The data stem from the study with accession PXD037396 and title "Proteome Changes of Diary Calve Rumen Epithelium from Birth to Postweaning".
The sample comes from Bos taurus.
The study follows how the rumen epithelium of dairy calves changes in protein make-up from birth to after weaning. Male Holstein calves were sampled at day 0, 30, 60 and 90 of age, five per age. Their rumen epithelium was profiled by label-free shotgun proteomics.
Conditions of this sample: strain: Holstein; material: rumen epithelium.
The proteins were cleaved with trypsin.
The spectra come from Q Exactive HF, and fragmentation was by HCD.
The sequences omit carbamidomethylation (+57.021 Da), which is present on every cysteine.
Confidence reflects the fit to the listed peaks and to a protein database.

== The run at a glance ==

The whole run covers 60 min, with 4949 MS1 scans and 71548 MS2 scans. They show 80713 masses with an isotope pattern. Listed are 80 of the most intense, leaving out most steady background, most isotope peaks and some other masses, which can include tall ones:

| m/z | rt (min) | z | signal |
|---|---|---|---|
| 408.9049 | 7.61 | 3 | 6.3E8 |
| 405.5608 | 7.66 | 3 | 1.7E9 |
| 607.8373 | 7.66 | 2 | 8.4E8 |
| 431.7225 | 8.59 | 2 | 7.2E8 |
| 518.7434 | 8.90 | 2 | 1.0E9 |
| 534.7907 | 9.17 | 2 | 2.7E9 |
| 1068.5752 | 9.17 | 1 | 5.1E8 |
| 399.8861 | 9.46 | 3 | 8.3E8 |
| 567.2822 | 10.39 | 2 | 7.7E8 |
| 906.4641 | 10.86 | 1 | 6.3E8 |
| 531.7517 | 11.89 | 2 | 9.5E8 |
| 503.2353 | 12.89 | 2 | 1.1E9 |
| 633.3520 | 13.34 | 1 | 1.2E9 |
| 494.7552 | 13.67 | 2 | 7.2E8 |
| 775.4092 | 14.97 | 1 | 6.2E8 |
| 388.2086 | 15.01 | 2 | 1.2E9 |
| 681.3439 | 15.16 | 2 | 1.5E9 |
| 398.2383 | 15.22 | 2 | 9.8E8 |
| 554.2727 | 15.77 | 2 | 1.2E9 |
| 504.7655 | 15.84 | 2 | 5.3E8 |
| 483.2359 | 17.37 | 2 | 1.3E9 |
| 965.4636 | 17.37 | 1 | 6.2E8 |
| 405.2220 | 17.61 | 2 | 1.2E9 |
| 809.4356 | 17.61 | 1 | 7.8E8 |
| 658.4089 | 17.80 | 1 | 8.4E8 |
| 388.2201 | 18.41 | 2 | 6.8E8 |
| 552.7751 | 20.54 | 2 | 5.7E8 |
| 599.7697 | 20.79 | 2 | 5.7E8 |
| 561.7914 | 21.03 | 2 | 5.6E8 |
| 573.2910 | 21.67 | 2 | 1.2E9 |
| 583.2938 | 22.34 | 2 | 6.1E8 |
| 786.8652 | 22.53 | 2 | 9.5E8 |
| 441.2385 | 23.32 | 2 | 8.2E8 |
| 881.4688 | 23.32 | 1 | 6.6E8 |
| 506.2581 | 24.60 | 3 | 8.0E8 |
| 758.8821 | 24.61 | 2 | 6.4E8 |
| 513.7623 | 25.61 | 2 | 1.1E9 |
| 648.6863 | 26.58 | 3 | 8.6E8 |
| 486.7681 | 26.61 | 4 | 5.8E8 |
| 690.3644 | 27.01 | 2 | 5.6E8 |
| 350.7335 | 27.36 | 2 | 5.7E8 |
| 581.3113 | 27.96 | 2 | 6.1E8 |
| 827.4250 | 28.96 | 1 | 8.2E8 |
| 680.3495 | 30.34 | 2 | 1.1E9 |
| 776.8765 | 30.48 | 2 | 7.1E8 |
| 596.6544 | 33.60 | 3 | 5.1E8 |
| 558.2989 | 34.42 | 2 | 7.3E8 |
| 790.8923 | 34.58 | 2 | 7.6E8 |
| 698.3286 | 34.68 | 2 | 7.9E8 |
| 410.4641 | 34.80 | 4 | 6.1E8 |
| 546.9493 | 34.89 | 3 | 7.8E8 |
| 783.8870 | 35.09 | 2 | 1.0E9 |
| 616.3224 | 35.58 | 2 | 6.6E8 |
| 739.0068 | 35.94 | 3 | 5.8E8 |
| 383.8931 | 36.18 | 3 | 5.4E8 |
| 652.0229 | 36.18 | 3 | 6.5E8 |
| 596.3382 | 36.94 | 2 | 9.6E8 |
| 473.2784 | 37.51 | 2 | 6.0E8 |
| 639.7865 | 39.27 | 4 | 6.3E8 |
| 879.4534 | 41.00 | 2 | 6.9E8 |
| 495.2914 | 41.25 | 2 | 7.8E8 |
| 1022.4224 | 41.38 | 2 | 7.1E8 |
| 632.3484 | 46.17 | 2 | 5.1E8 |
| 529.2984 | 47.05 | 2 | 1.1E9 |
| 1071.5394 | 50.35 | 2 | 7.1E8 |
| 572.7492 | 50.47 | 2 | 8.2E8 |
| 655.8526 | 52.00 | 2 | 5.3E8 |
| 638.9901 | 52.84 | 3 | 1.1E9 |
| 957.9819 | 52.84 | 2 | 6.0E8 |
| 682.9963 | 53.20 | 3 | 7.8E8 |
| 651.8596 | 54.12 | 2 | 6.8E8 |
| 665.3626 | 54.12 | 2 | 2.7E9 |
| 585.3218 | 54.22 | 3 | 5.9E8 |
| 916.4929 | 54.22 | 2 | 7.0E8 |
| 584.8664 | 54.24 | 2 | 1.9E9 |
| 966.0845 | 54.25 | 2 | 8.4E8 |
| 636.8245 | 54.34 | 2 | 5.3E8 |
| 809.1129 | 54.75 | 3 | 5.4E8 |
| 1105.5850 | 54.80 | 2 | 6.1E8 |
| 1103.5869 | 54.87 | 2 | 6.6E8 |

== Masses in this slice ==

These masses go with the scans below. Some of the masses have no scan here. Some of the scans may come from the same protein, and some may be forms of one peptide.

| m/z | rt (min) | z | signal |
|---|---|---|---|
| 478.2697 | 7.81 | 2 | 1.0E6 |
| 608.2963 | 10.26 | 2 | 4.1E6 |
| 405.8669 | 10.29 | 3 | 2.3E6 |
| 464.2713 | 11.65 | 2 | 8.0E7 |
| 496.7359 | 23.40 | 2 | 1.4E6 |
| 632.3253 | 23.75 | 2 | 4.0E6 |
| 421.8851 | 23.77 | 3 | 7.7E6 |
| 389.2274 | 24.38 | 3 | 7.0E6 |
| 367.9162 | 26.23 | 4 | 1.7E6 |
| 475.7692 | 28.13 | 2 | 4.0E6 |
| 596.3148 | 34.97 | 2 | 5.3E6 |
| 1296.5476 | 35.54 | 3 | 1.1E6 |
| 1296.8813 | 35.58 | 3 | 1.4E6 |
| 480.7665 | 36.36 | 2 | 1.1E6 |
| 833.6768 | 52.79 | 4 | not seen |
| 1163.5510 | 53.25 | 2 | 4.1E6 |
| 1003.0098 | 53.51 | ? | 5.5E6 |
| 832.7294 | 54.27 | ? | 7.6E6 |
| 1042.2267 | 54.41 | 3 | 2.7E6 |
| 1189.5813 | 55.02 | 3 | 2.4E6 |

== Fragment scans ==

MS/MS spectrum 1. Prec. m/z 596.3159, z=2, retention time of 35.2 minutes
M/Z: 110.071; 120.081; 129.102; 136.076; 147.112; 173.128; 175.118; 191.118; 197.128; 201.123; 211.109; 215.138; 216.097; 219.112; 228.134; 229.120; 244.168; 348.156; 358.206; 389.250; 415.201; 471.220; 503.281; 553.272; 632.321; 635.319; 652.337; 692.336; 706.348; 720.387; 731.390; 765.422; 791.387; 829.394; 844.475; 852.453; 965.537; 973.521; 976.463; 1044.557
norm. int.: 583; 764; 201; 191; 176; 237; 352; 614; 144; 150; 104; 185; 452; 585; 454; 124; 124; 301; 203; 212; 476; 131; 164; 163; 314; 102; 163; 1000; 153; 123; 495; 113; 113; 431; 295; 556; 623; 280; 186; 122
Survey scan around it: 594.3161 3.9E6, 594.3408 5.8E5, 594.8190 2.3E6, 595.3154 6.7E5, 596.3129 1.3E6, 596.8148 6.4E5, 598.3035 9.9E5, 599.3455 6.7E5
Potential peptides:
  FAEIVEENLK: 99%
Marked peaks: 120.081 -> imm(F), 191.118 -> a2, 219.112 -> b2, 731.390 -> y6, 632.321 -> y5, 348.156 -> b3, 844.475 -> y7, 973.521 -> y8, 129.102 -> y1-18, 147.112 -> y1, 503.281 -> y4, 1044.557 -> y9

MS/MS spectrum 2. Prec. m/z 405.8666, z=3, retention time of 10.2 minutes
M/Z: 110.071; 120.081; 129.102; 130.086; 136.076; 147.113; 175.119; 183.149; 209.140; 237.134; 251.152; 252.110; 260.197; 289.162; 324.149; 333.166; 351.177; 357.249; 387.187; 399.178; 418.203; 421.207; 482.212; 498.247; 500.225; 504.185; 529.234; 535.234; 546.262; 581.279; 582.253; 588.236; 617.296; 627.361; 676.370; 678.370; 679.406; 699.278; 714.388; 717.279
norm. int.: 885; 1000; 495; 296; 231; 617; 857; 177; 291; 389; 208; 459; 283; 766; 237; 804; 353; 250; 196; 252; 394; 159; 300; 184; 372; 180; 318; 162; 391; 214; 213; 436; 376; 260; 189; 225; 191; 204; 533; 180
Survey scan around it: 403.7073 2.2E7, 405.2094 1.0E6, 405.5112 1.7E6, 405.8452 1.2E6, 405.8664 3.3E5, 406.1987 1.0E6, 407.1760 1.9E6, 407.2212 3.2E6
Potential peptides:
  NHFTVAQNER: 99%
Marked peaks: 120.081 -> imm(F), 110.071 -> imm(H), 175.119 -> y1, 252.110 -> b2, 418.203 -> y3, 546.262 -> y4, 617.296 -> y5, 500.225 -> b4, 529.234 -> y4-17, 482.212 -> b4-18, 399.178 -> b3, 581.279 -> b5-18

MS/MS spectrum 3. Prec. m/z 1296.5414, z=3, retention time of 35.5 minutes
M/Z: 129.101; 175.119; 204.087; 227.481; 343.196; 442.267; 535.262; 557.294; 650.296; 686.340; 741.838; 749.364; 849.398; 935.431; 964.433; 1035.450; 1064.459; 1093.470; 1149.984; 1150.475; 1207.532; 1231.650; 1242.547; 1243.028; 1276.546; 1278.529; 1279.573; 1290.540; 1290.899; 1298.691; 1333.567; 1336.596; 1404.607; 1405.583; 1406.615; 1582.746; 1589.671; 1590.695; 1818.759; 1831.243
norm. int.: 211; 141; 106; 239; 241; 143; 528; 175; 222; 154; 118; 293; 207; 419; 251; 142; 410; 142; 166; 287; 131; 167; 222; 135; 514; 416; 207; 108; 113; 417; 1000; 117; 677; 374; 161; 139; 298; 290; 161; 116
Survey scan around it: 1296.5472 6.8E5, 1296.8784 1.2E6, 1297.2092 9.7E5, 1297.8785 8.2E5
Potential peptides:
  KVDVDEYDENKFVDEEDGGDGQAGPDEGEVDSCLR: 99%
Marked peaks: 1333.567 -> y12, 1404.607 -> y13, 535.262 -> y4, 1276.546 -> y11, 935.431 -> y8, 1064.459 -> y9, 1589.671 -> y15, 749.364 -> y6, 964.433 -> b8, 343.196 -> b3, 650.296 -> y5, 849.398 -> b7, 557.294 -> b5, 1149.984 -> b20^2, 1818.759 -> y18, 686.340 -> b6, 442.267 -> b4, 1093.470 -> b9, 1035.450 -> b17^2, 175.119 -> y1, 1207.532 -> b10, 741.838 -> b12^2, 1290.540 -> p-18^3

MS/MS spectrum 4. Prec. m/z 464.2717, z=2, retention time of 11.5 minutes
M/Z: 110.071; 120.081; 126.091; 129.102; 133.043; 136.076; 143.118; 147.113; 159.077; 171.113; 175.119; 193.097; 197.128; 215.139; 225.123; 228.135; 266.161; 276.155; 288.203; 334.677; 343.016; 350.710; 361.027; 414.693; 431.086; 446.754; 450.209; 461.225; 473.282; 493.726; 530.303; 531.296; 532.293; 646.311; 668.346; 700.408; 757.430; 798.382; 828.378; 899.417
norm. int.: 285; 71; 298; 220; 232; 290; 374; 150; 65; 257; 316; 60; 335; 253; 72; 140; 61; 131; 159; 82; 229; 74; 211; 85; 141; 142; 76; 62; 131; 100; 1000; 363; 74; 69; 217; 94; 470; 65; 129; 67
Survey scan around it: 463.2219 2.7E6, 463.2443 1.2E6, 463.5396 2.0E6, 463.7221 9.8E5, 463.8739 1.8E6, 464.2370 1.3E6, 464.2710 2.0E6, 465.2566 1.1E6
Potential peptides: no reliable match

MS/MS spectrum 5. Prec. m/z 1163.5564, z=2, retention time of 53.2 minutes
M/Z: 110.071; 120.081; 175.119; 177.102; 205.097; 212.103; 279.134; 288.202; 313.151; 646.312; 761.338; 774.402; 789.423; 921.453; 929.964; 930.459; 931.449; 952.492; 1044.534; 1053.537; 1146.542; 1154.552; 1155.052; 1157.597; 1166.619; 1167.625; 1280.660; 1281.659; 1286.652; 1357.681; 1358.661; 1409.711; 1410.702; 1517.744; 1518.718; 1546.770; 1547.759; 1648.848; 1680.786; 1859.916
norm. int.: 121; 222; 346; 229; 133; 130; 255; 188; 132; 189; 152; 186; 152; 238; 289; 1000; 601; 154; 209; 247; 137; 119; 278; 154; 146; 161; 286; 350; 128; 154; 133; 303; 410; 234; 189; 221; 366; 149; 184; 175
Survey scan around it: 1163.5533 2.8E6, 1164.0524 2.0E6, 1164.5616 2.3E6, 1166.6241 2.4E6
Potential peptides:
  STQSLEYCAELLGLDQDDLR: 90%
Marked peaks: 931.449 -> y8, 1547.759 -> b14-18, 175.119 -> y1, 1155.052 -> p-17^2, 1517.744 -> y13, 1044.534 -> y9, 646.312 -> b6, 288.202 -> y2, 1680.786 -> b15, 1357.681 -> y12, 1157.597 -> y10, 761.338 -> y6, 1286.652 -> y11, 1154.552 -> p-18^2
Apparently also in the isolation window: GFFDPNTHENLTYMQLLER, 2+, precursor 1163.04. Ions: 205.097 -> b2, 789.423 -> y6, 952.492 -> y7, 1053.537 -> y8, 1166.619 -> y9, 1280.660 -> y10, 1409.711 -> y11, 1546.770 -> y12

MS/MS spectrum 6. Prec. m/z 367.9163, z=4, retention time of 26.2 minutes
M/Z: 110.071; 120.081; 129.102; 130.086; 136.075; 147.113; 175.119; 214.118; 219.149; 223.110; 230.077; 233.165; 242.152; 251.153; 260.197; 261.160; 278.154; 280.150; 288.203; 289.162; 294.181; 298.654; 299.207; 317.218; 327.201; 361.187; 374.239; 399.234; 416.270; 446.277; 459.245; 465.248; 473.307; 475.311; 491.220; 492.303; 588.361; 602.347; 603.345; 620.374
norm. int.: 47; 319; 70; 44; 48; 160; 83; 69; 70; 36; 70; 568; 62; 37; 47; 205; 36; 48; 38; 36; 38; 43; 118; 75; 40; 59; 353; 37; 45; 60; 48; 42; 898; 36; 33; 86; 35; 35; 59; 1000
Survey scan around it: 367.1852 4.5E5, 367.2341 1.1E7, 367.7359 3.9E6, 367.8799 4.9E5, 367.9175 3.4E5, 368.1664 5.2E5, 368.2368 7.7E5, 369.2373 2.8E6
Potential peptides:
  DNMVSYYHFHR: 90%
Marked peaks: 120.081 -> imm(F), 175.119 -> y1, 230.077 -> b2, 136.075 -> imm(Y), 459.245 -> y3, 110.071 -> imm(H), 298.654 -> y4^2

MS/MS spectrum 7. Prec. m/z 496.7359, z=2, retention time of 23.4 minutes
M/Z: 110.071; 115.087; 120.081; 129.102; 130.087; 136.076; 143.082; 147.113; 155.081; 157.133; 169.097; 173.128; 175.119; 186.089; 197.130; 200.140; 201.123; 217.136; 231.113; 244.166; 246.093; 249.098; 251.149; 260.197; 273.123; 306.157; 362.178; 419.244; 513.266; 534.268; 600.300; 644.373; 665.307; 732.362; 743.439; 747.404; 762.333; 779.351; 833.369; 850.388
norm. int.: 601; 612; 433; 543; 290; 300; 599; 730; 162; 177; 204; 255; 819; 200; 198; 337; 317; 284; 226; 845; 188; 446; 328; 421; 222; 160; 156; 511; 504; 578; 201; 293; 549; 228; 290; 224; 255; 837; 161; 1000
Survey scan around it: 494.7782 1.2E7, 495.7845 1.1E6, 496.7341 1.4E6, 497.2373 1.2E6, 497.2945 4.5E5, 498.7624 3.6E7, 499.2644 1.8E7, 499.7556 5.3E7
Potential peptides:
  AAANMDLMR: 99%
Marked peaks: 850.388 -> y7, 779.351 -> y6, 175.119 -> y1, 115.087 -> a2, 143.082 -> b2, 534.268 -> y4, 665.307 -> y5, 419.244 -> y3, 762.333 -> y6-17, 833.369 -> y7-17, 306.157 -> y2

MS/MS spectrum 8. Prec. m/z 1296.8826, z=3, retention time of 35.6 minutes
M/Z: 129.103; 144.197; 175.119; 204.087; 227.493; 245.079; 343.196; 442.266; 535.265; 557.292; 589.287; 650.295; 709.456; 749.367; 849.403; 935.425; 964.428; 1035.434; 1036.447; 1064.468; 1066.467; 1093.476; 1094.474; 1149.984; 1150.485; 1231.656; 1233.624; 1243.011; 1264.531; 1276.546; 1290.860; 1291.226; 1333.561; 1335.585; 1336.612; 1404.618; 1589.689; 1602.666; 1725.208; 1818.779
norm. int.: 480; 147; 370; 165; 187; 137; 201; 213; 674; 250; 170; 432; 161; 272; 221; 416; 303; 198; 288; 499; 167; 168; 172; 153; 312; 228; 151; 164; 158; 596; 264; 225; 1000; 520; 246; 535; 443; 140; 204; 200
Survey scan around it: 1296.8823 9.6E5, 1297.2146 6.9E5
Potential peptides:
  KVDVDEYDENKFVDEEDGGDGQAGPDEGEVDSCLR as its M+1 isotope: 80%
  KVDVDEYDEN[Deamidated]KFVDEEDGGDGQAGPDEGEVDSCLR: 10%
The extra dalton could be deamidation or an isotope peak.
Marked peaks (best match): 1333.561 -> y12, 535.265 -> y4, 1276.546 -> y11, 1404.618 -> y13, 1335.585 -> b11, 1064.468 -> y9, 1589.689 -> y15, 650.295 -> y5, 935.425 -> y8, 175.119 -> y1, 1150.485 -> b20^2 M+1, 964.428 -> b8, 749.367 -> y6, 1290.860 -> p-17^3, 557.292 -> b5, 849.403 -> b7, 442.266 -> b4, 343.196 -> b3, 1818.779 -> y18, 1035.434 -> b17^2, 1094.474 -> b9 M+1, 1093.476 -> b9, 1149.984 -> b20^2, 245.079 -> internal DE

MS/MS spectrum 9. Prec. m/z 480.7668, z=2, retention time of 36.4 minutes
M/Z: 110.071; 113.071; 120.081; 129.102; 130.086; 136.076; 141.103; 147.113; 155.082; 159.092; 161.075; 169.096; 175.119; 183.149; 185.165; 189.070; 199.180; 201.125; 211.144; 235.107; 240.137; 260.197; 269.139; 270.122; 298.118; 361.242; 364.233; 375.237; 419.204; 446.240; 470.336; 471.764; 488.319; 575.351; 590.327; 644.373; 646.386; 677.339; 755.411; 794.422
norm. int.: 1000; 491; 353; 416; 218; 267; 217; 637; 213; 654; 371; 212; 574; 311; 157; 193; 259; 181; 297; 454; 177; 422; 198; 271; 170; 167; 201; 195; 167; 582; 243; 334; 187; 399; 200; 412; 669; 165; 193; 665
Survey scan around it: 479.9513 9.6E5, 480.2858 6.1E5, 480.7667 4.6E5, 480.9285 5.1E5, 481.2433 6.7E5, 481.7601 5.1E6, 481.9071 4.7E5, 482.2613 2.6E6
Potential peptides:
  QWASLSLR: 99%
Marked peaks: 646.386 -> y6, 159.092 -> imm(W), 175.119 -> y1, 575.351 -> y5, 471.764 -> p-18^2, 375.237 -> y3, 488.319 -> y4, 298.118 -> b2-17

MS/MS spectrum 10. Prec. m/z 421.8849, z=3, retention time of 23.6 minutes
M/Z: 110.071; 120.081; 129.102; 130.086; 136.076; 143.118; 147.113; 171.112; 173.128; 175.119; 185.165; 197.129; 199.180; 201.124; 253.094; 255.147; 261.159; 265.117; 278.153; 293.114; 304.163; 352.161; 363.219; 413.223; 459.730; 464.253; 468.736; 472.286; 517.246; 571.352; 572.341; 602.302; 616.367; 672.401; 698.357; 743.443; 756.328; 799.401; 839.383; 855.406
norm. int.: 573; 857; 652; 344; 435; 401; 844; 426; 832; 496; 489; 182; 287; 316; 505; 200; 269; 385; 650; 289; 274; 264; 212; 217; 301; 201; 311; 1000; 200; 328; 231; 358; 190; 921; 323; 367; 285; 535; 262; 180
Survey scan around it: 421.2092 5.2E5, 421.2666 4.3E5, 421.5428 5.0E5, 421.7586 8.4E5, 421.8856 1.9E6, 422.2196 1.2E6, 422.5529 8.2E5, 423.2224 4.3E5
Potential peptides:
  IVDHTSFSVMK: 99%
Marked peaks: 120.081 -> imm(F), 147.113 -> y1, 129.102 -> y1-18, 278.153 -> y2, 110.071 -> imm(H), 799.401 -> y7, 185.165 -> a2, 130.086 -> y1-17, 698.357 -> y6, 468.736 -> y8^2, 459.730 -> y8-18^2, 352.161 -> internal VDH, 464.253 -> y4, 517.246 -> y9-18^2

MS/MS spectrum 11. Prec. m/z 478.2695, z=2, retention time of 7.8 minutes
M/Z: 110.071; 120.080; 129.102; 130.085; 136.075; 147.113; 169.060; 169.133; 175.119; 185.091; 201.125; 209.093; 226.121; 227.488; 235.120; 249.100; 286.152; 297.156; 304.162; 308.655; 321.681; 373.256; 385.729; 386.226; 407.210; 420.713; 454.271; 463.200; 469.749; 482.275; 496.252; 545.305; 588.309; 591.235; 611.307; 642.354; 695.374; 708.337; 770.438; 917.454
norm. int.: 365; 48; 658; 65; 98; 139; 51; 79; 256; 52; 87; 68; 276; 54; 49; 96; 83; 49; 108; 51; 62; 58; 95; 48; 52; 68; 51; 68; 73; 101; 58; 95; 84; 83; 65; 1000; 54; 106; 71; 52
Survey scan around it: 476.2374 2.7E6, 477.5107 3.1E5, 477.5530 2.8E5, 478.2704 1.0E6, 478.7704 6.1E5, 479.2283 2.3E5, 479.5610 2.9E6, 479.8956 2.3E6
Potential peptides:
  ANKPGDVVR: 90%
Marked peaks: 642.354 -> y6, 226.121 -> b5-17^2, 175.119 -> y1, 545.305 -> y5, 385.729 -> y7^2, 321.681 -> y6^2, 373.256 -> y3, 169.060 -> b2-17, 297.156 -> b3-17

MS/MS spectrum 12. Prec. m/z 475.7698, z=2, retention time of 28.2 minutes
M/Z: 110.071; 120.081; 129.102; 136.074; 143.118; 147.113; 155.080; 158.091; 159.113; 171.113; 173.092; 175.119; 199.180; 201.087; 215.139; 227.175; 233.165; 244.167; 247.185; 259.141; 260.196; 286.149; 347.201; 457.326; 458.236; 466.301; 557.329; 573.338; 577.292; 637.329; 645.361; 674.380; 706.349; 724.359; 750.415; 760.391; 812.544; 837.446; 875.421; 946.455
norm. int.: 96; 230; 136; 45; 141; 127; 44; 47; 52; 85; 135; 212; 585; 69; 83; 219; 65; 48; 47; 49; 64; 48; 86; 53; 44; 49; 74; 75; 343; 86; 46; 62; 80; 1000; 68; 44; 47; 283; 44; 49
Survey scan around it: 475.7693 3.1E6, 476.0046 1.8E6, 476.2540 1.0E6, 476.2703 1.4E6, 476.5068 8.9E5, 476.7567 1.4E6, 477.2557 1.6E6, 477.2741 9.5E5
Potential peptides:
  ILFTEATR: 90%
Marked peaks: 724.359 -> y6, 199.180 -> a2, 577.292 -> y5, 837.446 -> y7, 120.081 -> imm(F), 227.175 -> b2, 175.119 -> y1, 173.092 -> internal AT, 347.201 -> y3, 706.349 -> y6-18, 201.087 -> internal EA, 259.141 -> y2-17, 158.091 -> y1-17, 458.236 -> y4-18, 155.080 -> internal AT-18

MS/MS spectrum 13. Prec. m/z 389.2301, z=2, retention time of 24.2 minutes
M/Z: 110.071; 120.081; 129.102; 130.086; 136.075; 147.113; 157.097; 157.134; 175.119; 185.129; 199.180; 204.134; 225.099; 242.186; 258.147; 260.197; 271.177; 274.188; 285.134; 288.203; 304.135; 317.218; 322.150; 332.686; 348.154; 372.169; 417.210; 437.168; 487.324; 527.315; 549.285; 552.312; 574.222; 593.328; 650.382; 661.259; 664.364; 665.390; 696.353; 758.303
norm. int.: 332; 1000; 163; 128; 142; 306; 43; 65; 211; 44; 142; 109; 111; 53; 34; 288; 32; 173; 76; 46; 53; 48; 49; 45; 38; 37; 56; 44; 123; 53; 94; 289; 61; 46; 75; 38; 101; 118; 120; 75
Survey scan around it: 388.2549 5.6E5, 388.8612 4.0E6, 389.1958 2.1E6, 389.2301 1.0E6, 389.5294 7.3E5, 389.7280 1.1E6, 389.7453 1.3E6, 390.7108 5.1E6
Potential peptides:
  LAEFIGK: 98%
Marked peaks: 120.081 -> imm(F), 147.113 -> y1, 129.102 -> y1-18, 130.086 -> y1-17, 204.134 -> y2, 664.364 -> y6, 157.134 -> a2, 317.218 -> y3, 593.328 -> y5, 332.686 -> y6^2, 185.129 -> b2, 348.154 -> internal AEF

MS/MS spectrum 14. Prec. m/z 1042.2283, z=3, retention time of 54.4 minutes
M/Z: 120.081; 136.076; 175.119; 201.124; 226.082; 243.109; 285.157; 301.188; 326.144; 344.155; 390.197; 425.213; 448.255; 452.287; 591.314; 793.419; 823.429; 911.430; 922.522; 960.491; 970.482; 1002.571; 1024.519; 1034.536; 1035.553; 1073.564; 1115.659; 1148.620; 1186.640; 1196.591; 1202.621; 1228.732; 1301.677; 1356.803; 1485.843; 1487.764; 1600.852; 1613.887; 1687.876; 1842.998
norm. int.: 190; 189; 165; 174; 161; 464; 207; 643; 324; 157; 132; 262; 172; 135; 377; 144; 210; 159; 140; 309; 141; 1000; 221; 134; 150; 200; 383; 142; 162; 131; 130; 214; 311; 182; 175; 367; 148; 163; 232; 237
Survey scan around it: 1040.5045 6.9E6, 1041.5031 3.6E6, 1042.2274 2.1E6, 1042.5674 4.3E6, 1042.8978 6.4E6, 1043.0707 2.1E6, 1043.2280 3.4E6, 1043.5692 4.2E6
Potential peptides:
  NQTVLLEDGQALPFSHLILATGSTGLFPGK: 90%
Marked peaks: 301.188 -> y3, 243.109 -> b2, 326.144 -> b3-18, 425.213 -> b4-18, 1842.998 -> y18, 120.081 -> imm(F), 1356.803 -> y14-18, 448.255 -> y4, 226.082 -> b2-17, 344.155 -> b3, 1035.553 -> y11, 1148.620 -> y12, 970.482 -> b9

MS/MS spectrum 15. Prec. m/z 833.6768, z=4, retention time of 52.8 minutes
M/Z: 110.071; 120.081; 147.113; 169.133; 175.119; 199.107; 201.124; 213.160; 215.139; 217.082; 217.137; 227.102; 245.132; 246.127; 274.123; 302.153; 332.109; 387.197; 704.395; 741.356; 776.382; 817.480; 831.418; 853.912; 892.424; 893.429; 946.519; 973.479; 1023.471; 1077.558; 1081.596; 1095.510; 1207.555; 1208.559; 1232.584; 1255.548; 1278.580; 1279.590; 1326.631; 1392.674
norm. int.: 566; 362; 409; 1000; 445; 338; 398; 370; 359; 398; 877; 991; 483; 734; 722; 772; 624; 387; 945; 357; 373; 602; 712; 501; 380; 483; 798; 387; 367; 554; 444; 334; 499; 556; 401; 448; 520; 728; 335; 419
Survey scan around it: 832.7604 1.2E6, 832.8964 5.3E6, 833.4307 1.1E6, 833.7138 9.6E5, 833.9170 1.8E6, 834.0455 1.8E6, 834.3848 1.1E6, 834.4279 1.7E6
Potential peptides:
  LMGILDILDEENRLPQPSDQHFTSAVHQK: 60%
Marked peaks: 217.137 -> a2, 302.153 -> b3, 110.071 -> imm(H), 853.912 -> y15^2, 245.132 -> b2, 147.113 -> y1, 120.081 -> imm(F), 741.356 -> y13^2

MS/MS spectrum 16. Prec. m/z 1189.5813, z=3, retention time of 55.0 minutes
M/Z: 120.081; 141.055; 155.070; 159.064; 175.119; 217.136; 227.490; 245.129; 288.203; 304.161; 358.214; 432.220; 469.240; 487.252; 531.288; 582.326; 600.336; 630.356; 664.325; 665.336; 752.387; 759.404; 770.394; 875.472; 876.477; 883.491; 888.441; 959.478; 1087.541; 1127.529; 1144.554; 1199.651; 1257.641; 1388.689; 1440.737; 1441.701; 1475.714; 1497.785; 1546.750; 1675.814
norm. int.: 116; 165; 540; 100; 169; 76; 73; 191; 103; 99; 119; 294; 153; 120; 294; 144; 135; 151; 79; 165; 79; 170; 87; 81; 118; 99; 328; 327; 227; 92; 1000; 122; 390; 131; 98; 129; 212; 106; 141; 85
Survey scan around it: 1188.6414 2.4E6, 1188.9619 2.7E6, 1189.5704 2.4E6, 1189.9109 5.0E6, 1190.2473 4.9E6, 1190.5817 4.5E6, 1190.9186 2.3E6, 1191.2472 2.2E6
Potential peptides:
  ASGATVLSTLANLEGEETFEASMLGQAEEVVQER: 99%
Marked peaks: 1144.554 -> y10, 1257.641 -> y11, 888.441 -> y7, 959.478 -> y8, 432.220 -> y3, 531.288 -> y4, 1087.541 -> y9, 1475.714 -> y13, 759.404 -> y6, 175.119 -> y1, 469.240 -> b6-18, 630.356 -> y5, 582.326 -> b7-18, 1546.750 -> y14, 600.336 -> b7, 1388.689 -> y12, 1199.651 -> b13, 487.252 -> b6, 120.081 -> imm(F), 883.491 -> b10-18, 304.161 -> y2, 1127.529 -> y10-17

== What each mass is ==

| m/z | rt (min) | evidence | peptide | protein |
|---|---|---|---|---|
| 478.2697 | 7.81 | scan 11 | ANKPGDVVR | LAP3 |
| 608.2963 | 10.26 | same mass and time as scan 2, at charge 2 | NHFTVAQNER | SULT1C2 |
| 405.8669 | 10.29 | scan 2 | NHFTVAQNER | SULT1C2 |
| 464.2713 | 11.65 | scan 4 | unlabelled | - |
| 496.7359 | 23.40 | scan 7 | AAANMDLMR | LAP3 |
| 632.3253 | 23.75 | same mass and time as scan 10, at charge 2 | IVDHTSFSVMK | SULT1C2 |
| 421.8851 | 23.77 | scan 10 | IVDHTSFSVMK | SULT1C2 |
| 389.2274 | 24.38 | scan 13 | LAEFIGK | SULT1C2 |
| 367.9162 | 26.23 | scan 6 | DNMVSYYHFHR | SULT1C2 |
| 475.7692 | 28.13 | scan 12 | ILFTEATR | PSMD8 |
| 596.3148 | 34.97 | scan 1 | FAEIVEENLK | LAP3 |
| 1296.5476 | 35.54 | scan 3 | KVDVDEYDENKFVDEEDGGDGQAGPDEGEVDSCLR | a variant or close relative of ARPC5 |
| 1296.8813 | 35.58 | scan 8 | KVDVDEYDENKFVDEEDGGDGQAGPDEGEVDSCLR as its M+1 isotope (uncertain) | a variant or close relative of ARPC5 |
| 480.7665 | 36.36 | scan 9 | QWASLSLR | LIMA1 |
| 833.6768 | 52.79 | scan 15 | LMGILDILDEENRLPQPSDQHFTSAVHQK (uncertain) | MYO6, if the peptide is right |
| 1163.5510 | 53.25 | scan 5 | STQSLEYCAELLGLDQDDLR | MYO6 |
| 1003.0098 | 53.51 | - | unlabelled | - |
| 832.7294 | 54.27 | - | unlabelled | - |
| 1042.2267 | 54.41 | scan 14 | NQTVLLEDGQALPFSHLILATGSTGLFPGK | AIFM2 |
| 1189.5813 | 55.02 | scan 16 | ASGATVLSTLANLEGEETFEASMLGQAEEVVQER | TCP1 |

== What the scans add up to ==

- Scans 1, 7 and 11: 3 peptides of Cytosol aminopeptidase (LAP3, P00727). These scans cover residues 215-224, 295-303 and 343-351 of its 519 residues.
- Scans 2, 6, 10 and 13: 4 peptides of Sulfotransferase (SULT1C2, Q58CV8). These scans cover residues 136-146, 209-215, 225-235 and 268-277 of its 298 residues.